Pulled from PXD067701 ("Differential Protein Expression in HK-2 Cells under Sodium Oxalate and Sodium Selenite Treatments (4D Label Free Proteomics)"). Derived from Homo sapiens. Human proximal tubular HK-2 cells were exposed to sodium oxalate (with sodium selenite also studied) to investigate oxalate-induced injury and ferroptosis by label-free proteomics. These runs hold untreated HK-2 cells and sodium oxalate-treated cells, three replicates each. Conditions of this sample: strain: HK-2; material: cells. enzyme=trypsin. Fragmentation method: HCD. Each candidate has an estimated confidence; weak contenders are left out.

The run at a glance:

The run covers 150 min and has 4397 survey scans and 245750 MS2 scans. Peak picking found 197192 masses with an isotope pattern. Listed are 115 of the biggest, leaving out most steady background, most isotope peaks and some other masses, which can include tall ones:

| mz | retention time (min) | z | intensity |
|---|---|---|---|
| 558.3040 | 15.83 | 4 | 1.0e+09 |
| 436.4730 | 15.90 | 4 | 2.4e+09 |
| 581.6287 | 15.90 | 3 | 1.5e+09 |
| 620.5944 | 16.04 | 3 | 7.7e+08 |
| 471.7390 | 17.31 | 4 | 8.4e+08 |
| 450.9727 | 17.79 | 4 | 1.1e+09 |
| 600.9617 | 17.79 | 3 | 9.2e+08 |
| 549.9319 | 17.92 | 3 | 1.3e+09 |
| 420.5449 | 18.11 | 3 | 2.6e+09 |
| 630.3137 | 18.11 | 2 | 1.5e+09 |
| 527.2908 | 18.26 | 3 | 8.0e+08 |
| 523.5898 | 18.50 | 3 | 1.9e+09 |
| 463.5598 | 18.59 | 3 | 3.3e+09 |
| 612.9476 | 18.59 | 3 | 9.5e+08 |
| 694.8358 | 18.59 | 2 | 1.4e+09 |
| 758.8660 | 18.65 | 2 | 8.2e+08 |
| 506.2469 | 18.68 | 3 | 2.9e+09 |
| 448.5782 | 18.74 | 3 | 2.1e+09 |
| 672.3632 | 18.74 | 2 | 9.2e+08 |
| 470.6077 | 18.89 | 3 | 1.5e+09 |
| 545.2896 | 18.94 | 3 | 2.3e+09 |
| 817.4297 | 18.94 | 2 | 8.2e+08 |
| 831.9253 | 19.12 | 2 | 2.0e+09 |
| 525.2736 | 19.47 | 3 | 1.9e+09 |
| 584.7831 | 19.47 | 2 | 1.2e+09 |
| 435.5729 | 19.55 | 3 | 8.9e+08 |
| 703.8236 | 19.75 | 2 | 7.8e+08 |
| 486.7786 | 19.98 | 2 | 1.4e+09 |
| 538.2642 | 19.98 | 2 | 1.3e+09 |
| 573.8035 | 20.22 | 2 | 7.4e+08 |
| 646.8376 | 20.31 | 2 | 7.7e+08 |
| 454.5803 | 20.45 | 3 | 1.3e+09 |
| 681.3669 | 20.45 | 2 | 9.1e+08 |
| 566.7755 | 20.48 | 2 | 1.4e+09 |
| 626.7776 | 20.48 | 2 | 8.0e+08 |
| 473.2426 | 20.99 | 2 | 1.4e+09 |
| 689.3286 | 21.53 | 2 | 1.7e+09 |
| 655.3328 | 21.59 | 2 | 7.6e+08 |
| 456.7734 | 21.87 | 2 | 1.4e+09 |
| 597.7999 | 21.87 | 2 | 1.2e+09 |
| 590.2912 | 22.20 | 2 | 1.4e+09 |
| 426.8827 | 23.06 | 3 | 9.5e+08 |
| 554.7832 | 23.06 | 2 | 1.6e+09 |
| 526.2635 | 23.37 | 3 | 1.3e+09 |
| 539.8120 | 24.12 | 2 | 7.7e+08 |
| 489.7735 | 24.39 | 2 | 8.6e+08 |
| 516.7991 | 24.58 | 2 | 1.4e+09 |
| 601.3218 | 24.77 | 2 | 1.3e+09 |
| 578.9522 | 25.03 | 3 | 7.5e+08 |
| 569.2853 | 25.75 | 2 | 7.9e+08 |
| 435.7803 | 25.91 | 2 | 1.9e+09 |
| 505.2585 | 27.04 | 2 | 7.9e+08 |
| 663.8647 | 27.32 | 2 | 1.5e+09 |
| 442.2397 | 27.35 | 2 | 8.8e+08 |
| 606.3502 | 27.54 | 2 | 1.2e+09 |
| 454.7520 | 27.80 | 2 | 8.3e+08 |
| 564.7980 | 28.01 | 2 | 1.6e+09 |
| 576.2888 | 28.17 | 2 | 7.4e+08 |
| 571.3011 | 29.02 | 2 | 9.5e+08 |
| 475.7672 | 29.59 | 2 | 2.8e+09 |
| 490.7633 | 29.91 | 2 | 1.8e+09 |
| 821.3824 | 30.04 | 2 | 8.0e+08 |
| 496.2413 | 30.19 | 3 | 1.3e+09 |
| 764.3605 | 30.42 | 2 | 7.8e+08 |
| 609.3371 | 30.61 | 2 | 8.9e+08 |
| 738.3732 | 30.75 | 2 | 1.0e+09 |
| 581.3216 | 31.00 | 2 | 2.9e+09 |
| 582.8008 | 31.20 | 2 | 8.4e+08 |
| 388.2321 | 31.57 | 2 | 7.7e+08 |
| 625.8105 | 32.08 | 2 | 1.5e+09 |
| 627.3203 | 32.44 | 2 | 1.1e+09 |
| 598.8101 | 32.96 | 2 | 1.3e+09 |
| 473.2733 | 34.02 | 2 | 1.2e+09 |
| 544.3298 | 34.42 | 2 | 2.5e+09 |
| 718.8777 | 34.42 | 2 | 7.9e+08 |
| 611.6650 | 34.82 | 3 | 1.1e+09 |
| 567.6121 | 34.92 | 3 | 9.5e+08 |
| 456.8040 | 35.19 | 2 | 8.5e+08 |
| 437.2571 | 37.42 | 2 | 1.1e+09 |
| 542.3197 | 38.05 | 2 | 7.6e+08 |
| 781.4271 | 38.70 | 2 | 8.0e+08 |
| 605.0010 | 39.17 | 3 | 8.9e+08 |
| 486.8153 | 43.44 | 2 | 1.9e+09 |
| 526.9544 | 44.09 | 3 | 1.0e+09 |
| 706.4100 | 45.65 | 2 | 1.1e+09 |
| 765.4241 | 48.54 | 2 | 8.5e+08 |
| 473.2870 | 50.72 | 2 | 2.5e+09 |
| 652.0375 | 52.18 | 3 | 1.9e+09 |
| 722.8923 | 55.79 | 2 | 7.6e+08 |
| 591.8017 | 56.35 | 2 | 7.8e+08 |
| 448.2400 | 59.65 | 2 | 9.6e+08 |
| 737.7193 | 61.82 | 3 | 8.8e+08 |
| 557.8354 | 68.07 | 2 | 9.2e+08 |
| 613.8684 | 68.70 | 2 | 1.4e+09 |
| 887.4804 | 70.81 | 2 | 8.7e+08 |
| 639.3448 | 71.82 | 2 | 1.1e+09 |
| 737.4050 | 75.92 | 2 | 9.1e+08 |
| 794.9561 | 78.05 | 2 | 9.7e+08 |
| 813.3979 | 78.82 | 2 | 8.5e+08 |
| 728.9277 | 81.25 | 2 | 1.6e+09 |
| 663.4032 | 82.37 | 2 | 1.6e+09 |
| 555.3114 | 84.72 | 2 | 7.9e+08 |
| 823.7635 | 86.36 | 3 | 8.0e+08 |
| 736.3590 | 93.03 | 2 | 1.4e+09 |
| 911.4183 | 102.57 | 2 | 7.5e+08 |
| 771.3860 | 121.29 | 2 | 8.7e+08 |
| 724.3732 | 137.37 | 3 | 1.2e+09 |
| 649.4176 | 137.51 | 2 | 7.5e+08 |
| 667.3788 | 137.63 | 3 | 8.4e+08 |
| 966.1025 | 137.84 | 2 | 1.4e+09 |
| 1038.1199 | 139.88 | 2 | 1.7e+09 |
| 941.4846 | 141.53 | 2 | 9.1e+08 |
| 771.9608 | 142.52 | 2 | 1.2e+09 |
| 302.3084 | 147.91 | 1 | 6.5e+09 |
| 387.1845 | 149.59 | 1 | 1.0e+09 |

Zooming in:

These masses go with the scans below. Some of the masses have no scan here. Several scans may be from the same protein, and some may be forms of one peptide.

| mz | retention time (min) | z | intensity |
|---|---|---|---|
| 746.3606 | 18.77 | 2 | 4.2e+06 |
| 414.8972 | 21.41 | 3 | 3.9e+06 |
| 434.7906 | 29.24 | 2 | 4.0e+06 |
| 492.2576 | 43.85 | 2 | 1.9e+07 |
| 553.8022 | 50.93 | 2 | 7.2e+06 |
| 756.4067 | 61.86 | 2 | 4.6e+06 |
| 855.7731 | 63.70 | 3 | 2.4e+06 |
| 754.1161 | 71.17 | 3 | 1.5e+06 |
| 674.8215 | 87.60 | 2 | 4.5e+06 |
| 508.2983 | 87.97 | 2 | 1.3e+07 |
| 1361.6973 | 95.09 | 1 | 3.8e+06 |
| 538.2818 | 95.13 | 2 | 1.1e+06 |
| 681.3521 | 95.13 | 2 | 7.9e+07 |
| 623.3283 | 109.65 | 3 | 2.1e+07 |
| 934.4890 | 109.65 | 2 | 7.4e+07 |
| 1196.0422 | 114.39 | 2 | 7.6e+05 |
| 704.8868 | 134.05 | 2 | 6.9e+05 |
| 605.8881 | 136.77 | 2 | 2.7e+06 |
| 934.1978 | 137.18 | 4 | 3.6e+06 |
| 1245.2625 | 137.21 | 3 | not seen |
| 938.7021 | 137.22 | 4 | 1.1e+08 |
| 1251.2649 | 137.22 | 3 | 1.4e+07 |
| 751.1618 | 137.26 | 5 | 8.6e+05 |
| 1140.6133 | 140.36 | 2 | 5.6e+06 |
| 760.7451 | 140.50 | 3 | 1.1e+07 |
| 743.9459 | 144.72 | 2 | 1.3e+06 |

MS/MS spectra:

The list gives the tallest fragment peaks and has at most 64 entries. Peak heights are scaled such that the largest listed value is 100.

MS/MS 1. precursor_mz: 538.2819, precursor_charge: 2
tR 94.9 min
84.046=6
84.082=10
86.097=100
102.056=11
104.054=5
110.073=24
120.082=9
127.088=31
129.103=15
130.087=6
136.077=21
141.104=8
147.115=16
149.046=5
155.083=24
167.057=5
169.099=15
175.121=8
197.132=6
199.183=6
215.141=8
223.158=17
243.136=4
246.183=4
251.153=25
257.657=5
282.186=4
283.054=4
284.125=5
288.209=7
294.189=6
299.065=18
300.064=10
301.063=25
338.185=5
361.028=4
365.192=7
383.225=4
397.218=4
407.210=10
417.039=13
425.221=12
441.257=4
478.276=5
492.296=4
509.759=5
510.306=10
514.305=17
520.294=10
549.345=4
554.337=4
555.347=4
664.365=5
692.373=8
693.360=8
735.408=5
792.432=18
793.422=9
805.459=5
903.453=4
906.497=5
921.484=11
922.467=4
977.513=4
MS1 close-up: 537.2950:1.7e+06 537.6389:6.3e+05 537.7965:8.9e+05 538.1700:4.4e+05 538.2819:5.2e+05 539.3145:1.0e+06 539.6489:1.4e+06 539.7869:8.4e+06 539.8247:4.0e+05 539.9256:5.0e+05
Leading candidate: GPEGGEGFVVK
Est. probability: 0.99
Protein: Heterogeneous nuclear ribonucleoprotein F (HNRNPF, P52597)
Peak labels:
84.046 → Imm-E-H2O
84.082 → Imm-K-NH3
102.056 → Imm-E
120.082 → Imm-F
127.088 → a2
129.103 → y1-H2O
130.087 → y1-NH3
147.115 → y1
155.083 → b2
246.183 → y2
284.125 → b3
509.759 → y10^2+
549.345 → y5
735.408 → y7
792.432 → y8
903.453 → y9-H2O
921.484 → y9

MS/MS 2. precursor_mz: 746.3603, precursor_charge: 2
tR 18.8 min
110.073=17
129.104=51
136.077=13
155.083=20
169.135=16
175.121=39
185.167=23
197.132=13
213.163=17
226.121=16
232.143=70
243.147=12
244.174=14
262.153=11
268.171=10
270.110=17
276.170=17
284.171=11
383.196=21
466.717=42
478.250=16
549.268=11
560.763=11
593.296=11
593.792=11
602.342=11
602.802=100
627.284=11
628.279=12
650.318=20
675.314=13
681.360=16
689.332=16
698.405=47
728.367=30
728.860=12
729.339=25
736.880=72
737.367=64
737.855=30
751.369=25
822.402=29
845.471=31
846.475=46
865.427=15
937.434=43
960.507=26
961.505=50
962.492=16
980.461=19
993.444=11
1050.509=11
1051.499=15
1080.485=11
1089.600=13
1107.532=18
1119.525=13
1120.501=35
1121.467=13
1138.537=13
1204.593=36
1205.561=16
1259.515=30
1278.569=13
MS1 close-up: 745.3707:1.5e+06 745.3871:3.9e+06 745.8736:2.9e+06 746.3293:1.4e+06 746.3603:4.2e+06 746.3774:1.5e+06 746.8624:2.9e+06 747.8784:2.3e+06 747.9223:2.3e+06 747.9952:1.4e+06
Leading candidate: ASEPGLDATTASESR
Est. probability: 0.99
Protein: Inverted formin-2 (INF2, Q27J81)
Peak labels:
175.121 → y1
262.153 → y2
268.171 → int PGL
270.110 → b3-H2O
383.196 → int PGLD
549.268 → y5
593.792 → y12-H2O^2+
602.802 → y12^2+
650.318 → y6
737.855 → precursor-NH3^2+
751.369 → y7
822.402 → y8
937.434 → y9
1050.509 → y10
1107.532 → y11
1204.593 → y12

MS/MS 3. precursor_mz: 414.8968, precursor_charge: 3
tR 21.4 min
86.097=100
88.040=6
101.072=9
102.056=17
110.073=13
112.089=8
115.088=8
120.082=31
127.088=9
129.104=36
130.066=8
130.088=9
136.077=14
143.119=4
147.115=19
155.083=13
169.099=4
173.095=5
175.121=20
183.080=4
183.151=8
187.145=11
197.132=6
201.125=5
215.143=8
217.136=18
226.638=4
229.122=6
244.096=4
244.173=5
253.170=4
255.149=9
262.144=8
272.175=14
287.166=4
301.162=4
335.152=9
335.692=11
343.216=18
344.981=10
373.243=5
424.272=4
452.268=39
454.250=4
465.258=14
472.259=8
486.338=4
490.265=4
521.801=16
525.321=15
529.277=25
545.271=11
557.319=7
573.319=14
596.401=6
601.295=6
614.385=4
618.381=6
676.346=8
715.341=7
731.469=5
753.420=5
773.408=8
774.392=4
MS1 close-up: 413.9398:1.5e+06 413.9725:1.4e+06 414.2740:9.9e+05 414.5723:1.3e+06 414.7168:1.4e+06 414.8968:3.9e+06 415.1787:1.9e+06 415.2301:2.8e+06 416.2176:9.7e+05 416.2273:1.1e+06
Leading candidate: EALRPFGEAPR
Est. probability: 0.99
Protein: Glypican-1 (GPC1, P35052)
Peak labels:
86.097 → Imm-L/I
102.056 → a1
112.089 → Imm-R-NH3
120.082 → Imm-F
169.099 → int AP
173.095 → a2
175.121 → y1
183.080 → b2-H2O
226.638 → b4-H2O^2+
255.149 → y2-NH3
272.175 → y2
343.216 → y3
452.268 → b4-H2O
454.250 → y4-H2O
465.258 → y8^2+
472.259 → y4
521.801 → y9^2+
529.277 → y5
557.319 → y10^2+
676.346 → y6
753.420 → b7-H2O
773.408 → y7

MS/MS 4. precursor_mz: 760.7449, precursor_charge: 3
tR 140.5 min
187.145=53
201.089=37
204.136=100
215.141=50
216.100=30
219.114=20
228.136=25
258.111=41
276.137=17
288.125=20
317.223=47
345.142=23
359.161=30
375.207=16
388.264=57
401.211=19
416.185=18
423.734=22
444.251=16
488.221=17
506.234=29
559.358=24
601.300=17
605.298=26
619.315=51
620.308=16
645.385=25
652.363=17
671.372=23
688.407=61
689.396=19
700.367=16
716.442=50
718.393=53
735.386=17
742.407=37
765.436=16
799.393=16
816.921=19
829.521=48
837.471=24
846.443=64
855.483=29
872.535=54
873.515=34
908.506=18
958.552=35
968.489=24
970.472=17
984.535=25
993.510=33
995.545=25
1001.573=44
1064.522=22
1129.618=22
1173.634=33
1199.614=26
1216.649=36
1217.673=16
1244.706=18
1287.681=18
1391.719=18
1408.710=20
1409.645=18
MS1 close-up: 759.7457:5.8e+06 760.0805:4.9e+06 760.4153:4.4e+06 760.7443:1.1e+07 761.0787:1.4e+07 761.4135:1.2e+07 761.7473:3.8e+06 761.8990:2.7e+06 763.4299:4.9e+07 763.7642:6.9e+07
Leading candidate: ITGEAFVQFASQELAEK(+43.01)ALGK
Est. probability: 0.90
Protein: Heterogeneous nuclear ribonucleoprotein F (HNRNPF, P52597)
Peak labels:
187.145 → a2
201.089 → int EA
204.136 → y2
215.141 → b2
216.100 → int SQ
219.114 → int AF
228.136 → int VQ
258.111 → int QE
276.137 → int QF
317.223 → y3
345.142 → int SQE
359.161 → int TGEA
375.207 → int FVQ
388.264 → y4
401.211 → b4
416.185 → int ASQE
559.358 → y5
601.300 → b6-H2O
619.315 → b6
671.372 → y6-NH3
688.407 → y6
700.367 → b7-H2O
718.393 → b7
742.407 → y7-NH3
846.443 → b8
855.483 → y8-NH3
872.535 → y8
984.535 → y9-NH3
993.510 → b9
1001.573 → y9
1129.618 → y10
1199.614 → y11-NH3
1216.649 → y11
1287.681 → y12
1408.710 → b13

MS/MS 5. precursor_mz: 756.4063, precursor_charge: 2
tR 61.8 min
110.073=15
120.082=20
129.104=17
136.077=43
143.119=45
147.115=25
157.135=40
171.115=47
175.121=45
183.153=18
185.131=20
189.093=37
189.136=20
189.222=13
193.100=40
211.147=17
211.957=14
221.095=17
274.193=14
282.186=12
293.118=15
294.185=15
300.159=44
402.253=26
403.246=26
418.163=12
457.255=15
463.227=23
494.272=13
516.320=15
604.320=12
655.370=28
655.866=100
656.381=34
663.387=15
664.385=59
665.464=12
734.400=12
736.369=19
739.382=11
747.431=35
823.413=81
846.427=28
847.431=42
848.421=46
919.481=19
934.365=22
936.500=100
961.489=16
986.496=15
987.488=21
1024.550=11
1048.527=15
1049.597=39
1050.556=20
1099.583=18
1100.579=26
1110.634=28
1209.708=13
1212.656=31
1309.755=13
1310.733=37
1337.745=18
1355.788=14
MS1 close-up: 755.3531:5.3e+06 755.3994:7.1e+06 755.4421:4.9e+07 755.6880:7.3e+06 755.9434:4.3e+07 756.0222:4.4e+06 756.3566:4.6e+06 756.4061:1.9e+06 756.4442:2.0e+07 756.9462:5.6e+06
Leading candidate: GIEYILSNQGYVR
Est. probability: 0.99
Protein: Inverted formin-2 (INF2, Q27J81)
Peak labels:
136.077 → Imm-Y
143.119 → a2
171.115 → b2
175.121 → y1
274.193 → y2
300.159 → b3
463.227 → b4
494.272 → y4
736.369 → y6
823.413 → y7
919.481 → y8-NH3
936.500 → y8
1049.597 → y9
1212.656 → y10

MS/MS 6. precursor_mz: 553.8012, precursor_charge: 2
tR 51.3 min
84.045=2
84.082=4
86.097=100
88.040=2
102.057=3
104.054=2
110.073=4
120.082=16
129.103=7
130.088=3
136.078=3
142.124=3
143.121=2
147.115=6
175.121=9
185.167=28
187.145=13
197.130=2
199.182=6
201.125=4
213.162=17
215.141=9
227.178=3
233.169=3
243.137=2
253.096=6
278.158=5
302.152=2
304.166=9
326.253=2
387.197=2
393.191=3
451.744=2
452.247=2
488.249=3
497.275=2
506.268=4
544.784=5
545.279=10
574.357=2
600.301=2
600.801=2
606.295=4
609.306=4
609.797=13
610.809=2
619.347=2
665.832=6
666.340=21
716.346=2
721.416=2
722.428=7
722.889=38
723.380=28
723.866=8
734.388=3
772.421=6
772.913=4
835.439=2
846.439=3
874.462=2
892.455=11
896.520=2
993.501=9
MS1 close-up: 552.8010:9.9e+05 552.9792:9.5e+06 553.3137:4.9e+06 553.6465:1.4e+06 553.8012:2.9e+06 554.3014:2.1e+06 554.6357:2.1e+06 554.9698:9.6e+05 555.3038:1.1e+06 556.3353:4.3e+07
Leading candidate: ITGTDILDMK
Est. probability: 0.98
Protein: Transmembrane emp24 domain-containing protein 5 (TMED5, Q9Y3A6)
Peak labels:
84.082 → Imm-K-NH3
86.097 → Imm-L/I
88.040 → Imm-D
104.054 → Imm-M
129.103 → y1-H2O
130.088 → y1-NH3
147.115 → y1
187.145 → a2
197.130 → b2-H2O
215.141 → b2
278.158 → y2
393.191 → y3
488.249 → y4-H2O
506.268 → y4
544.784 → precursor-H2O^2+
545.279 → precursor-NH3^2+
619.347 → y5
734.388 → y6
835.439 → y7
892.455 → y8
993.501 → y9

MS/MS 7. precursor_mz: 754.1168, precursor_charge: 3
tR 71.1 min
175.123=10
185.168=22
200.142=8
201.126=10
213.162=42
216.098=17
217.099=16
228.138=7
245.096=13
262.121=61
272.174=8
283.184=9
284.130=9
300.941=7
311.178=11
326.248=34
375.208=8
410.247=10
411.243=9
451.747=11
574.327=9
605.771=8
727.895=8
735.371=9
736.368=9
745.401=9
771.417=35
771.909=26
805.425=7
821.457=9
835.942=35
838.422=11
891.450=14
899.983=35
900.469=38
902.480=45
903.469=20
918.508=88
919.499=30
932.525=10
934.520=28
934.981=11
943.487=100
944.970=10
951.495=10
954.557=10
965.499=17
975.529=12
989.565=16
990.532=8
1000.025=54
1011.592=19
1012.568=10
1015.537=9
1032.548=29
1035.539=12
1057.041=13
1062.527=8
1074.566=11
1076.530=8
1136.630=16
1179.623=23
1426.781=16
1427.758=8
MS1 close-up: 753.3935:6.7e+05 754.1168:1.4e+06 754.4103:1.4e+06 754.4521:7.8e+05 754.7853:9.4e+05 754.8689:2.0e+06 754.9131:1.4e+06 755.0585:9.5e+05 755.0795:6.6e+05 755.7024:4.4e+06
Leading candidate: IVLVPPSKPTVNIPSSATIGNR
Est. probability: 0.90
Protein: Junctional adhesion molecule A (F11R, Q9Y624)
Peak labels:
175.123 → y1
185.168 → a2
213.162 → b2
326.248 → b3
410.247 → int PPSK
451.747 → y9^2+
805.425 → y8
821.457 → y16^2+
902.480 → y9
918.508 → y18^2+
1426.781 → y14

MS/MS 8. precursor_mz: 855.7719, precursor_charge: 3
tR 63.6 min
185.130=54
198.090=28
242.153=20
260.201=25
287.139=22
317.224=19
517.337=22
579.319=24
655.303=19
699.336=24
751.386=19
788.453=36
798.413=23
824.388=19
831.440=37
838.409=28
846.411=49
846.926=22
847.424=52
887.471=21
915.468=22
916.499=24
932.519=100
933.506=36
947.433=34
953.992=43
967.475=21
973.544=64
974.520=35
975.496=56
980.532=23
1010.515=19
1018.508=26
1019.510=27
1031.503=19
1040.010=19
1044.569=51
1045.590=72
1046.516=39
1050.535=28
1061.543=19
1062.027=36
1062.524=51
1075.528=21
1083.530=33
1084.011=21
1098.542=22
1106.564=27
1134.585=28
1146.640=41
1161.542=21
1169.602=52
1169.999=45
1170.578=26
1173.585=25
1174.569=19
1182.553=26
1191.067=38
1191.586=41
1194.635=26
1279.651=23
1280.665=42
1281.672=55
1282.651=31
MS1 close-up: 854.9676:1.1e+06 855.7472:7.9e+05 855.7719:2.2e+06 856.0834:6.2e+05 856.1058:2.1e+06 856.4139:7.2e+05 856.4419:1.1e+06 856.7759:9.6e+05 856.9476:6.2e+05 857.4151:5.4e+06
Leading candidate: AIGSASEGAQSSLQEVYHK(+43.01)SMTLK
Est. probability: 0.40
Protein: Proteasome subunit alpha type-5 (PSMA5, P28066), if the peptide is right
Peak labels:
185.130 → b2
242.153 → b3
260.201 → y2
579.319 → y5
655.303 → b8-H2O
751.386 → y12-H2O^2+
847.424 → y14^2+
887.471 → y7
975.496 → y17^2+
1031.503 → y18-NH3^2+
1040.010 → y18^2+
1050.535 → y8
1083.530 → y19^2+
1182.553 → y22-NH3^2+
1191.067 → y22^2+

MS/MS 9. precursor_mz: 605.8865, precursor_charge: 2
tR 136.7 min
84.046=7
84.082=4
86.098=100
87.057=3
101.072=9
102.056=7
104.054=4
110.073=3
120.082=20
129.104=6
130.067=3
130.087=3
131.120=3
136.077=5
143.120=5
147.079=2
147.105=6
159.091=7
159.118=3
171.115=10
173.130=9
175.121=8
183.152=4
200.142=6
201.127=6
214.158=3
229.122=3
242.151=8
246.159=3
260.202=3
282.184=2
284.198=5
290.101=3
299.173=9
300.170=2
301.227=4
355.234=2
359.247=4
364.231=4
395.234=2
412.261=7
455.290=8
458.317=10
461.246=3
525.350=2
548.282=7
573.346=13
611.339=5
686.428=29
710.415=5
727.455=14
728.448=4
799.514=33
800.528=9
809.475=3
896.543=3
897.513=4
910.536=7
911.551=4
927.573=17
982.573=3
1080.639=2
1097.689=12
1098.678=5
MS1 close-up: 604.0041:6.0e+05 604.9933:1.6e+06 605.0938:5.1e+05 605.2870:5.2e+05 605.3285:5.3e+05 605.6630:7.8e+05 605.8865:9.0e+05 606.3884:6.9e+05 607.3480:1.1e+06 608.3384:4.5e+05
Leading candidate: IGLQLLDVLAR
Est. probability: 0.99
Protein: Inverted formin-2 (INF2, Q27J81)
Peak labels:
84.046 → Imm-Q-NH3
86.098 → Imm-L/I
101.072 → Imm-Q
143.120 → a2
171.115 → b2
175.121 → y1
201.127 → int LD-CO
214.158 → int LQ-CO
229.122 → int LD
242.151 → int LQ
246.159 → y2
284.198 → b3
299.173 → int GLQ
359.247 → y3
395.234 → b4-NH3
412.261 → b4
455.290 → y8-H2O^2+
458.317 → y4
525.350 → b5
573.346 → y5
686.428 → y6
799.514 → y7
910.536 → y8-NH3
927.573 → y8
1097.689 → y10

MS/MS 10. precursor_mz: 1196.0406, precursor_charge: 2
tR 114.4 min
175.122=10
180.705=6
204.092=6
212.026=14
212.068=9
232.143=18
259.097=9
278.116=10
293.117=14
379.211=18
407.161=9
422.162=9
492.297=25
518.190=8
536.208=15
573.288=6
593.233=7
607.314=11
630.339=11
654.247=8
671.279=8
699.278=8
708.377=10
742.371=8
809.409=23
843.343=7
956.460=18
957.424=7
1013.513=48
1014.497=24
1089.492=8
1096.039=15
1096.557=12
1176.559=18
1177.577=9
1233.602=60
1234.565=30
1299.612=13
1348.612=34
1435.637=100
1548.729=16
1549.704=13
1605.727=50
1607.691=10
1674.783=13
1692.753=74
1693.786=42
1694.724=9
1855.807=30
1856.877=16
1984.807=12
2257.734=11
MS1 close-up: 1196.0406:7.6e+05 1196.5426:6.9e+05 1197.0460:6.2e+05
Leading candidate: GGYEEYSGLSDGYGFTTDLFGR
Est. probability: 0.99
Protein: Heterogeneous nuclear ribonucleoprotein F (HNRNPF, P52597)
Peak labels:
175.122 → y1
232.143 → y2
259.097 → int EE
278.116 → b3
293.117 → int YE
379.211 → y3
407.161 → b4
492.297 → y4
518.190 → b5-H2O
536.208 → b5
607.314 → y5
699.278 → b6
708.377 → y6
809.409 → y7
1013.513 → y9
1176.559 → y10
1233.602 → y11
1348.612 → y12
1435.637 → y13
1548.729 → y14
1605.727 → y15
1674.783 → y16-H2O
1692.753 → y16

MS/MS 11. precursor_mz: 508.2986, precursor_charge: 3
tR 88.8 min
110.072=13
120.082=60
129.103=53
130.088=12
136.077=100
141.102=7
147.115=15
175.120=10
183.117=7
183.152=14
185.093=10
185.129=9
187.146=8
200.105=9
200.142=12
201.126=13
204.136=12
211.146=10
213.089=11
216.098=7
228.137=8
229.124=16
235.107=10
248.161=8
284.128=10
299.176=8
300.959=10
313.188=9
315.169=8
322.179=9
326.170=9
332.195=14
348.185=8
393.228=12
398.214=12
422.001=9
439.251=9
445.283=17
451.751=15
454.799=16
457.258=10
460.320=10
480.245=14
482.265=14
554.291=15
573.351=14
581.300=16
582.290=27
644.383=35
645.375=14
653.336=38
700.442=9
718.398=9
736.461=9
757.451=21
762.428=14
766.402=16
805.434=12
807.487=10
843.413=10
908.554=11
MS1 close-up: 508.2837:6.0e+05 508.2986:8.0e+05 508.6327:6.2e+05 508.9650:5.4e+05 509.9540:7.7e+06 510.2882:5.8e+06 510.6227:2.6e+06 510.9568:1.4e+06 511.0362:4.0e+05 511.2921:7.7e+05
Leading candidate: DPAVQAAILAQLNAK
Est. probability: 0.99
Protein: RNA polymerase-associated protein RTF1 homolog (RTF1, Q92541)
Peak labels:
129.103 → y1-H2O
130.088 → y1-NH3
147.115 → y1
185.093 → a2
200.142 → y2-H2O
201.126 → y2-NH3
213.089 → b2
284.128 → b3
299.176 → int AVQ
313.188 → int LAQ
315.169 → y3-NH3
332.195 → y3
445.283 → y4
573.351 → y5
582.290 → b6
644.383 → y6
653.336 → b7
757.451 → y7
766.402 → b8

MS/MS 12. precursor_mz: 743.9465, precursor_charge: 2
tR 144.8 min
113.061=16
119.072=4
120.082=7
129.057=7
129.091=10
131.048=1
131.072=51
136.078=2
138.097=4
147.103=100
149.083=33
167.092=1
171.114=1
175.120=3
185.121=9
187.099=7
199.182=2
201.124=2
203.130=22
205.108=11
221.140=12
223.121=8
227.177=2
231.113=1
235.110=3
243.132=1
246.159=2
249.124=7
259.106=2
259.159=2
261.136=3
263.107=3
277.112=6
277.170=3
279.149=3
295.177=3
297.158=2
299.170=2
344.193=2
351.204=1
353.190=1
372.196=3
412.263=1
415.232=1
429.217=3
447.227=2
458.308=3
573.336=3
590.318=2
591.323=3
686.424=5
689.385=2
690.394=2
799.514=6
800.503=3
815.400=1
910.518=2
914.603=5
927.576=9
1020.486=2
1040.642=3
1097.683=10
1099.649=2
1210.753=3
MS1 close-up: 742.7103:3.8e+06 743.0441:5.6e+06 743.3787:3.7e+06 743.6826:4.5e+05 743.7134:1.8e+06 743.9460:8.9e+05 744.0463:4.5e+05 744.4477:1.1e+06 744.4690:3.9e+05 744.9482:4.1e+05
Relative to scan 9, this peptide measures about 276.12 Da heavier. The peaks in common include that scan's y1, y2, y4, y5, y6, y7, y8 and y10. Shifted by that mass: scan 9's b2 to 447.227 (b4 here).
Leading candidate: EFIGLQLLDVLAR
Est. probability: 0.99
Protein: Inverted formin-2 (INF2, Q27J81)
Peak labels:
120.082 → Imm-F
175.120 → y1
246.159 → y2
249.124 → a2
259.106 → b2-H2O
372.196 → b3-H2O
429.217 → b4-H2O
447.227 → b4
458.308 → y4
573.336 → y5
686.424 → y6
799.514 → y7
910.518 → y8-NH3
927.576 → y8
1040.642 → y9
1097.683 → y10
1210.753 → y11

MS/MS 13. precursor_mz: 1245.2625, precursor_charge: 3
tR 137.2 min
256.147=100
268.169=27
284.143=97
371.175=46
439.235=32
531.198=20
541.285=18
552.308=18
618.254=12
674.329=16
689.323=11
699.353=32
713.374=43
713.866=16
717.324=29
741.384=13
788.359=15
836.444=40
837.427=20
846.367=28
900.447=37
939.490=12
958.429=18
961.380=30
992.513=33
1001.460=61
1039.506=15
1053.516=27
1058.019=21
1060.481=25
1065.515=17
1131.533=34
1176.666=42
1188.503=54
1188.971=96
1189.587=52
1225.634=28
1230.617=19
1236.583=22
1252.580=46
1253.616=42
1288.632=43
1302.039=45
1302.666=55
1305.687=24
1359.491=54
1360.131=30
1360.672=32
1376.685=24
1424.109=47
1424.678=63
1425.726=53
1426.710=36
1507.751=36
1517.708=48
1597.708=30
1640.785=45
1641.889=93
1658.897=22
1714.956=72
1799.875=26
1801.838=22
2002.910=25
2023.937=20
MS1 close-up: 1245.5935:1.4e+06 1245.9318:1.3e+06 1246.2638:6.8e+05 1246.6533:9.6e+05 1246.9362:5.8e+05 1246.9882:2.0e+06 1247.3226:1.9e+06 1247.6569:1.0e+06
Leading candidate: GLPWSC(+57.02)SVEDVQNFLSDC(+57.02)TIHD(-18.01)GAAGVHFIYTR
Est. probability: 0.35
Protein: Heterogeneous nuclear ribonucleoprotein F (HNRNPF, P52597), if the peptide is right
Peak labels:
268.169 → b3
371.175 → int PWS
439.235 → y3
541.285 → b5
552.308 → y4
836.444 → y6
900.447 → y16^2+
992.513 → y8
1001.460 → y18^2+
1058.019 → y19^2+
1131.533 → y20^2+
1252.580 → y22^2+
1288.632 → y12
1425.726 → y13
1799.875 → y16
1801.838 → b16-H2O

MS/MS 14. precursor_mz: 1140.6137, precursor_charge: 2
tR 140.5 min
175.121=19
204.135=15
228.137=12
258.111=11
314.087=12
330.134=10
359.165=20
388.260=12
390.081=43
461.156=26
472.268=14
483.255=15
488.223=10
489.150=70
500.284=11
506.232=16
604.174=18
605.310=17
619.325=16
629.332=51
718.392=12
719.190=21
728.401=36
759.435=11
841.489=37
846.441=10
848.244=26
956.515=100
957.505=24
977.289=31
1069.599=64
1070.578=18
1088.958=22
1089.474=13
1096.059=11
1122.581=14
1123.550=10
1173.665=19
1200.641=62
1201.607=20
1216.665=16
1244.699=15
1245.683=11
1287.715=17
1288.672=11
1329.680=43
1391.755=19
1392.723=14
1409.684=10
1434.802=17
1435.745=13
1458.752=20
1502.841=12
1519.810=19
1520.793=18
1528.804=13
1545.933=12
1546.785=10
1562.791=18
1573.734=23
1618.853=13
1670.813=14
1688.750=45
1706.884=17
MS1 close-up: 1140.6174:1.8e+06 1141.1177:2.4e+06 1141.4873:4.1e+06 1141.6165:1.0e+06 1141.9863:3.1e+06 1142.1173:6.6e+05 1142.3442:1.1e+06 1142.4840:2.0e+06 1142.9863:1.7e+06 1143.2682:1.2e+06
Same neutral mass and time as scan 4, whose b6, b7, b8, y2, y4 and y11 are here too. So this is probably the same peptide, though this scan can't settle it alone.
Leading candidate: unassigned

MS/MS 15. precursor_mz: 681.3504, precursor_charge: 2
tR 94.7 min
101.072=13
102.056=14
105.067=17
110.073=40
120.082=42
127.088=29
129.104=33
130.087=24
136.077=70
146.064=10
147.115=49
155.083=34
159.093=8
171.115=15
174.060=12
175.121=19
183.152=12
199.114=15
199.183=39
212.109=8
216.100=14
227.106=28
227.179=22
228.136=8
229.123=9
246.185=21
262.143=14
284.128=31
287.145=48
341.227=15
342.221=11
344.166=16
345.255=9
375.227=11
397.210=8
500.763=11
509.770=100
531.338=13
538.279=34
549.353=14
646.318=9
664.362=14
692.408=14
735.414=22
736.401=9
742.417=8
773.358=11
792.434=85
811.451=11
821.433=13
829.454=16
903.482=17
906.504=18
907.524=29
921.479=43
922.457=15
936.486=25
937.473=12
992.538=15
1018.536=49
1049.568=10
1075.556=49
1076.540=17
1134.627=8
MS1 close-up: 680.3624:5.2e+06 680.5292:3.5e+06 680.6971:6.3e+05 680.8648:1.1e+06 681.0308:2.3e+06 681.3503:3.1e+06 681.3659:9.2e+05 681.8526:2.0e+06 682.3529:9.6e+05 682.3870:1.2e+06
Compared with scan 1, this peptide measures about 286.14 Da heavier. The two peak together, so the shorter may have broken off the longer in the ion source. The peaks in common include scan 1's y1, y2, y5, y7, y8, y9 and y10^2+.
Leading candidate: (+42.01)-MLGPEGGEGFVVK
Est. probability: 0.99
Protein: Heterogeneous nuclear ribonucleoprotein F (HNRNPF, P52597)
Peak labels:
102.056 → Imm-E
120.082 → Imm-F
127.088 → int GP-CO
129.104 → y1-H2O
130.087 → y1-NH3
146.064 → a1
147.115 → y1
155.083 → int GP
171.115 → int LG
174.060 → b1
227.106 → int PE
246.185 → y2
284.128 → int GPE
287.145 → b2
344.166 → b3
345.255 → y3
397.210 → int LGPE
500.763 → y10-H2O^2+
509.770 → y10^2+
538.279 → y11^2+
549.353 → y5
735.414 → y7
792.434 → y8
903.482 → y9-H2O
921.479 → y9
1018.536 → y10
1075.556 → y11
Likely also present: KLGGSLADSYLDEGFLLDK, 3+, precursor 681.03. Ions: y2 262.143, y3 375.227, y6 692.408, b8 742.417, b9 829.454, y9 1049.568

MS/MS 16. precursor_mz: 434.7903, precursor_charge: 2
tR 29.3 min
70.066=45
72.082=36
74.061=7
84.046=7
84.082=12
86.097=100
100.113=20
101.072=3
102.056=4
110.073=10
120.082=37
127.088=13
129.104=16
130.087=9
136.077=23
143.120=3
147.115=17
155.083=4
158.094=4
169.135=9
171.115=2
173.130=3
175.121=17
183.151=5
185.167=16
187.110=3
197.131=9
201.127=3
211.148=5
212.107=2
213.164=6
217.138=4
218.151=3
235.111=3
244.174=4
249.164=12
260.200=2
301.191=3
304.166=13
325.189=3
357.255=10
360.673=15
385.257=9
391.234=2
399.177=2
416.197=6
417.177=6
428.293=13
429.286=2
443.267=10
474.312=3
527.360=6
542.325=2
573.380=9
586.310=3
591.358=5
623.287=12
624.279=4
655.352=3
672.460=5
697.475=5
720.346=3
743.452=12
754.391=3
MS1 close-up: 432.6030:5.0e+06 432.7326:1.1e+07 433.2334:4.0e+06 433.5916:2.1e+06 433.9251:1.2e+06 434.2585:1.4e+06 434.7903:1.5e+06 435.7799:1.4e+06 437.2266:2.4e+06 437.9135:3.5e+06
Leading candidate: VPVVTVVR
Est. probability: 0.75
Protein: Protein HTATIP2 (HTATIP2, Q9BUP3), if the peptide is right
Peak labels:
70.066 → Imm-P
72.082 → Imm-V
74.061 → Imm-T
158.094 → y1-NH3
169.135 → a2
175.121 → y1
197.131 → b2
385.257 → y7^2+
474.312 → y4
573.380 → y5

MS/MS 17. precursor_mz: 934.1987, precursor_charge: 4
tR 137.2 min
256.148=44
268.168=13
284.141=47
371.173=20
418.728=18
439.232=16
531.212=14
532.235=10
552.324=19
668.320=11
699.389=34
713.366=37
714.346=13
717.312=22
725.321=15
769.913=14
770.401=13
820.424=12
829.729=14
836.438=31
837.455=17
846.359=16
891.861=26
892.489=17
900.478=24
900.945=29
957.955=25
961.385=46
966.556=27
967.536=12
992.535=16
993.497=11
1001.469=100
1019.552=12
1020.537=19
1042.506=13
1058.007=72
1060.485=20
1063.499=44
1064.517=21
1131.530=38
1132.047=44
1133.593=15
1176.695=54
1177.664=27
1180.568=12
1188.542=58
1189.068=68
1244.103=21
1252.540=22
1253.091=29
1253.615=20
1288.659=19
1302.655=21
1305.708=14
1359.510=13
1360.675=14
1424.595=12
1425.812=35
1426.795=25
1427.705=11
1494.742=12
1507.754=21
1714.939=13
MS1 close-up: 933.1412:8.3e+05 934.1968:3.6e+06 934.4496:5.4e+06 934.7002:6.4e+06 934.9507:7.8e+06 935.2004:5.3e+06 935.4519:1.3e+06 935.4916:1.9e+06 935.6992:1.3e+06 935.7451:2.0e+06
Leading candidate: GLPWSC(+57.02)SVEDVQNFLSDC(+57.02)TIHD(-18.01)GAAGVHFIYTR
Est. probability: 0.35
Protein: Heterogeneous nuclear ribonucleoprotein F (HNRNPF, P52597), if the peptide is right
Peak labels:
268.168 → b3
371.173 → int PWS
418.728 → y6^2+
439.232 → y3
552.324 → y4
699.389 → y5
713.366 → y13^2+
717.312 → int PWSC(+57.02)SV
769.913 → y14^2+
820.424 → y15^2+
836.438 → y6
957.955 → y17^2+
992.535 → y8
1001.469 → y18^2+
1058.007 → y19^2+
1131.530 → y20^2+
1188.542 → y21^2+
1244.103 → y22-NH3^2+
1288.659 → y12

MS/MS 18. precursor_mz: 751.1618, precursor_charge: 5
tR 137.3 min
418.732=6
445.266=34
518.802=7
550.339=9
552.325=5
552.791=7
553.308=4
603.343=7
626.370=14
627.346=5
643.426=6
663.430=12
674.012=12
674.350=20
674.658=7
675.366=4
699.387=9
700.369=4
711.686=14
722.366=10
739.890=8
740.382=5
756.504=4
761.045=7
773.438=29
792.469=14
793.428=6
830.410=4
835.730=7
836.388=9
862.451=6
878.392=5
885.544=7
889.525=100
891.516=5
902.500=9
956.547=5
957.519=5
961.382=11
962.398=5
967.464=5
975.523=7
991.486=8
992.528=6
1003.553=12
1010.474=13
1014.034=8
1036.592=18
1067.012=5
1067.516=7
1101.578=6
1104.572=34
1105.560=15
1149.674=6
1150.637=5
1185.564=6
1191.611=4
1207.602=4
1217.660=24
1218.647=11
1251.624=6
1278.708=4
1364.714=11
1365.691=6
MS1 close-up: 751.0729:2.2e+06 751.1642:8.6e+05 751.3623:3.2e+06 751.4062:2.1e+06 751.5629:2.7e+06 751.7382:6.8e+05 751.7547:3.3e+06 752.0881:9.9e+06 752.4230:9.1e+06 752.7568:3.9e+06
Leading candidate: GLPWSC(+57.02)SVEDVQNFLSDC(+57.02)TIHDGAAGVHFIYTR
Est. probability: 0.90
Protein: Heterogeneous nuclear ribonucleoprotein F (HNRNPF, P52597)
Peak labels:
418.732 → y6^2+
552.325 → y4
699.387 → y5
711.686 → y19^3+
722.366 → y13^2+
975.523 → y8-NH3
992.528 → y8
1010.474 → y18^2+
1067.012 → y19^2+
1067.516 → y19^2+ isotope
1191.611 → y11

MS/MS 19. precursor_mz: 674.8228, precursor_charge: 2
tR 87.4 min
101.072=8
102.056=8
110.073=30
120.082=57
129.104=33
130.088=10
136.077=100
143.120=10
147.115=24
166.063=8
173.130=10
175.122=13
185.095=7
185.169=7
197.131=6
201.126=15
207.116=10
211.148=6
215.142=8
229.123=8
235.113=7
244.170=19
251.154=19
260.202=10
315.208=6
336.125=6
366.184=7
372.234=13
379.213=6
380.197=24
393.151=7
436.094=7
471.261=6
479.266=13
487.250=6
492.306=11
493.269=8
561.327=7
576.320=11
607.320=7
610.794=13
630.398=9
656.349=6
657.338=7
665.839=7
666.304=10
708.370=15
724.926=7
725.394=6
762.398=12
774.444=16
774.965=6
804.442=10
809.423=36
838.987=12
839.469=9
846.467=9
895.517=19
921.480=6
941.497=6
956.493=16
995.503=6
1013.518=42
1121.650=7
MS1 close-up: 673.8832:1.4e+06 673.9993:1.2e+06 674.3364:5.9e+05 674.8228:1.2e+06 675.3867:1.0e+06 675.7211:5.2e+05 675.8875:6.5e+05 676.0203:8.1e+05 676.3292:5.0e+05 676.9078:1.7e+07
Against scan 10, the neutral mass is about 1042.44 Da lighter. Recurring here: scan 10's y1, y3, y4, y5, y6, y7 and y9.
Leading candidate: DGYGFTTDLFGR
Est. probability: 0.99
Protein: Heterogeneous nuclear ribonucleoprotein F (HNRNPF, P52597)
Peak labels:
120.082 → Imm-F
136.077 → Imm-Y
175.122 → y1
336.125 → b3
379.213 → y3
393.151 → b4
492.306 → y4
607.320 → y5
666.304 → precursor-NH3^2+
708.370 → y6
809.423 → y7
956.493 → y8
995.503 → y9-H2O
1013.518 → y9

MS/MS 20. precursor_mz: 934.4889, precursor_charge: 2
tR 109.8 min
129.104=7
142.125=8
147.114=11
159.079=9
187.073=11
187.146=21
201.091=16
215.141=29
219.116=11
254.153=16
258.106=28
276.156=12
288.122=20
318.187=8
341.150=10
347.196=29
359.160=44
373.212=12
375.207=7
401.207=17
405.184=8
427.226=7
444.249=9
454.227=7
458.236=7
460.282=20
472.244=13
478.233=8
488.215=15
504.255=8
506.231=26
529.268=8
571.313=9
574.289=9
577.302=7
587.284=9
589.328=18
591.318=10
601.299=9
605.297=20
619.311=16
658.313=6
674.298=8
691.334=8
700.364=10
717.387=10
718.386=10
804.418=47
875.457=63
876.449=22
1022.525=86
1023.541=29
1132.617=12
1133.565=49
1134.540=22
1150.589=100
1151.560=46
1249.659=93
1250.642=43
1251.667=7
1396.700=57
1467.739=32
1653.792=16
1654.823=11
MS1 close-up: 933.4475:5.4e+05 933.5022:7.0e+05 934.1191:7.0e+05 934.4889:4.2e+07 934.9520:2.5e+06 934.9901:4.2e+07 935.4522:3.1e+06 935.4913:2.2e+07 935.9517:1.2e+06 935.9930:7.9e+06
Compared with scan 4, this peptide measures about 412.25 Da lighter. Shared peaks include scan 4's b2, b4, b6 and b7. Moved by the same mass: that scan's y5 to 147.114 (y1 here), y6 to 276.156 (y2 here), y8 to 460.282 (y4 here), y9 to 589.328 (y5 here).
Leading candidate: ITGEAFVQFASQELAEK
Est. probability: 0.99
Protein: Heterogeneous nuclear ribonucleoprotein F (HNRNPF, P52597)
Peak labels:
129.104 → y1-H2O
147.114 → y1
159.079 → int TG
187.073 → int GE
187.146 → a2
201.091 → int EA
215.141 → b2
219.116 → int AF
254.153 → b3-H2O
276.156 → y2
288.122 → int TGE
318.187 → int AFV
347.196 → y3
359.160 → int TGEA
373.212 → a4
375.207 → int FVQ
401.207 → b4
405.184 → int GEAF
444.249 → a5
454.227 → b5-H2O
460.282 → y4
472.244 → b5
571.313 → y5-H2O
589.328 → y5
591.318 → a6
601.299 → b6-H2O
619.311 → b6
700.364 → b7-H2O
717.387 → y6
718.386 → b7
804.418 → y7
875.457 → y8
1022.525 → y9
1133.565 → b11-H2O
1134.540 → b11-NH3
1150.589 → y10
1249.659 → y11
1467.739 → y13

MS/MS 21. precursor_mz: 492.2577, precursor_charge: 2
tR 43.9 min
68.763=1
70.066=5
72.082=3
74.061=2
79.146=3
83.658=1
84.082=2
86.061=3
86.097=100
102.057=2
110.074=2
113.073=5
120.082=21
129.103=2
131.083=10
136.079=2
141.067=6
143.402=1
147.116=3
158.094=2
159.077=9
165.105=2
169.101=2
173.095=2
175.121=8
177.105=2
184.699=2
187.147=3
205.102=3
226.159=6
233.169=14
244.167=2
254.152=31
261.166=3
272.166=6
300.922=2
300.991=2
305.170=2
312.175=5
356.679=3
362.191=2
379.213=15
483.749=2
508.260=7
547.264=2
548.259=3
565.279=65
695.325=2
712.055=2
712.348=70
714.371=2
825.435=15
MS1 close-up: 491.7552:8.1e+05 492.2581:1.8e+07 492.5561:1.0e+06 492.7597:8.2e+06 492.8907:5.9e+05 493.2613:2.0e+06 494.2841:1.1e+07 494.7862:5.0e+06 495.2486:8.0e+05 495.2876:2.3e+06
Leading candidate: GTLFGEGFR
Est. probability: 0.99
Protein: ATPase family AAA domain-containing protein 3A (ATAD3A, Q9NVI7) (or a close relative)
Peak labels:
74.061 → Imm-T
86.097 → Imm-L/I
102.057 → Imm-E
120.082 → Imm-F
131.083 → a2
141.067 → b2-H2O
158.094 → y1-NH3
159.077 → b2
175.121 → y1
244.167 → a3
254.152 → b3-H2O
272.166 → b3
356.679 → y6^2+
379.213 → y3
508.260 → y4
547.264 → y5-H2O
565.279 → y5
695.325 → y6-NH3
712.348 → y6
825.435 → y7

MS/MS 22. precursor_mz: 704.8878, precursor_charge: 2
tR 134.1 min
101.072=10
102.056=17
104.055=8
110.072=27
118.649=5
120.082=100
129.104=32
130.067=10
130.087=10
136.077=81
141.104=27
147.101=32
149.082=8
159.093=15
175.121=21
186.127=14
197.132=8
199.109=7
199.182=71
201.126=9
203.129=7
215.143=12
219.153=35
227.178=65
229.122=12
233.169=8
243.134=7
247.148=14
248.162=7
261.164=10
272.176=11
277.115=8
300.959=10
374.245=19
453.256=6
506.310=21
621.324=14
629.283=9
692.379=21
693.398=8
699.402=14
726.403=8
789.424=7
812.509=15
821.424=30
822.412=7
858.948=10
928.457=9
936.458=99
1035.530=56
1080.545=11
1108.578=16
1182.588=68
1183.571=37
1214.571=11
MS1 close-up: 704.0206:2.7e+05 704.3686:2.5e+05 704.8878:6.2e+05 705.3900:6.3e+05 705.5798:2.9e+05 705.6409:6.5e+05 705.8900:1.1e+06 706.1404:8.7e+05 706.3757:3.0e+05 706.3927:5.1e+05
Leading candidate: LLFVDEADAFLR
Est. probability: 0.99
Protein: ATPase family AAA domain-containing protein 3A (ATAD3A, Q9NVI7) (or a close relative)
Peak labels:
102.056 → Imm-E
120.082 → Imm-F
175.121 → y1
199.182 → a2
219.153 → int FV-CO
227.178 → b2
233.169 → int LF-CO
247.148 → int FV
261.164 → int LF
374.245 → b3
506.310 → y4
692.379 → y6
821.424 → y7
936.458 → y8
1035.530 → y9
1182.588 → y10

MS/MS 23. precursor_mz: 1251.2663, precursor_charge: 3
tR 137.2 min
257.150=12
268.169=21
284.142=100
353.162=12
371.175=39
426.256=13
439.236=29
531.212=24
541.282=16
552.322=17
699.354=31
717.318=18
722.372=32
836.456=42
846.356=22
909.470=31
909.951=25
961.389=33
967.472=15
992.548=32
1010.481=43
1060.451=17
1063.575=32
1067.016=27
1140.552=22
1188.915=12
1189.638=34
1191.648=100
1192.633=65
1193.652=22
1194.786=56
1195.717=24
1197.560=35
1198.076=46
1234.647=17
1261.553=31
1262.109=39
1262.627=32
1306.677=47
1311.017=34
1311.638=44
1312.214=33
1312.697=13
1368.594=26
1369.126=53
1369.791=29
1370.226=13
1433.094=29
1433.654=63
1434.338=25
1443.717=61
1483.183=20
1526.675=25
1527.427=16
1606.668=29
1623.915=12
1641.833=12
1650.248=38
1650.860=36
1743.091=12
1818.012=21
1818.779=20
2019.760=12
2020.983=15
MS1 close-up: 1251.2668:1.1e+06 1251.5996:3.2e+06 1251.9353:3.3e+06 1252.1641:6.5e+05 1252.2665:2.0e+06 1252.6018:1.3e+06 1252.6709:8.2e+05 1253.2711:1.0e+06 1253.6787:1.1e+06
The same neutral mass as scan 18, in a different charge state and at about the same time. Shared peaks include that scan's y4, y8, y13^2+, y18^2+ and y19^2+.
Leading candidate: GLPWSC(+57.02)SVEDVQNFLSDC(+57.02)TIHDGAAGVHFIYTR
Est. probability: 0.90
Protein: Heterogeneous nuclear ribonucleoprotein F (HNRNPF, P52597)
Peak labels:
268.169 → b3
371.175 → int PWS
439.236 → y3
531.212 → int PWSC(+57.02)
541.282 → b5
552.322 → y4
722.372 → y13^2+
836.456 → y6
909.470 → y16^2+
992.548 → y8
1010.481 → y18^2+
1063.575 → y9
1067.016 → y19^2+
1140.552 → y20^2+
1191.648 → y11
1197.560 → y21^2+
1306.677 → y12
1443.717 → y13

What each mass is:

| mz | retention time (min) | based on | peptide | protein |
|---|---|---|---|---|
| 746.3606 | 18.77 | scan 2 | ASEPGLDATTASESR | INF2 |
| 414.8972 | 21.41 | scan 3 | EALRPFGEAPR | GPC1 |
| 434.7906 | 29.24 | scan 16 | VPVVTVVR (uncertain) | HTATIP2, if the peptide is right |
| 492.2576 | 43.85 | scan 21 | GTLFGEGFR | ATAD3A (or a close relative) |
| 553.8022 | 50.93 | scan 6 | ITGTDILDMK | TMED5 |
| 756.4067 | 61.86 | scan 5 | GIEYILSNQGYVR | INF2 |
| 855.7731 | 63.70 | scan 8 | AIGSASEGAQSSLQEVYHK(+43.01)SMTLK (only a guess) | PSMA5, if the peptide is right |
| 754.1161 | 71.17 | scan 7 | IVLVPPSKPTVNIPSSATIGNR | F11R |
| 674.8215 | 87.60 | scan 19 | DGYGFTTDLFGR | HNRNPF |
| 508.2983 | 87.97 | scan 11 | DPAVQAAILAQLNAK | RTF1 |
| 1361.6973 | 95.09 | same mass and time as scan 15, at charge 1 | (+42.01)-MLGPEGGEGFVVK | HNRNPF |
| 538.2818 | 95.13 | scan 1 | GPEGGEGFVVK | HNRNPF |
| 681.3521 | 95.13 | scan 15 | (+42.01)-MLGPEGGEGFVVK | HNRNPF |
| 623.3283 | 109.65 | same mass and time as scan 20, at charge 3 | ITGEAFVQFASQELAEK | HNRNPF |
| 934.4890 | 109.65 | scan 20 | ITGEAFVQFASQELAEK | HNRNPF |
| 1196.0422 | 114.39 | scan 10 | GGYEEYSGLSDGYGFTTDLFGR | HNRNPF |
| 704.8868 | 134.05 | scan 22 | LLFVDEADAFLR | ATAD3A (or a close relative) |
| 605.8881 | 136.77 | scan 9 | IGLQLLDVLAR | INF2 |
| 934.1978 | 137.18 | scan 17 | GLPWSC(+57.02)SVEDVQNFLSDC(+57.02)TIHD(-18.01)GAAGVHFIYTR (only a guess) | HNRNPF, if the peptide is right |
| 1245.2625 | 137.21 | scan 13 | GLPWSC(+57.02)SVEDVQNFLSDC(+57.02)TIHD(-18.01)GAAGVHFIYTR (only a guess) | HNRNPF, if the peptide is right |
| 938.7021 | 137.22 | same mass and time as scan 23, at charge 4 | GLPWSC(+57.02)SVEDVQNFLSDC(+57.02)TIHDGAAGVHFIYTR | HNRNPF |
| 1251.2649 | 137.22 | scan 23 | GLPWSC(+57.02)SVEDVQNFLSDC(+57.02)TIHDGAAGVHFIYTR | HNRNPF |
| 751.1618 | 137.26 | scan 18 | GLPWSC(+57.02)SVEDVQNFLSDC(+57.02)TIHDGAAGVHFIYTR | HNRNPF |
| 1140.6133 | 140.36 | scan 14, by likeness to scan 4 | ITGEAFVQFASQELAEK(+43.01)ALGK | HNRNPF |
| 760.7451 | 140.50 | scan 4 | ITGEAFVQFASQELAEK(+43.01)ALGK | HNRNPF |
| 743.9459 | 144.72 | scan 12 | EFIGLQLLDVLAR | INF2 |

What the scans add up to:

- Scans 1, 4, 10, 15, 18, 19, 20 and 23: 7 peptides of Heterogeneous nuclear ribonucleoprotein F (HNRNPF, P52597). These scans cover residues 2-14, 17-49, 151-171 and 241-262 of its 415 residues. Scans 13 and 17 may belong here too.
- Scans 2, 5, 9 and 12: 4 peptides of Inverted formin-2 (INF2, Q27J81). These scans cover residues 114-126, 220-232 and 1031-1045 of its 1249 residues.
- Scans 21 and 22: 2 peptides of ATPase family AAA domain-containing protein 3A (ATAD3A, Q9NVI7). These scans cover residues 230-238 and 407-418 of its 586 residues. Each could also come from a close relative.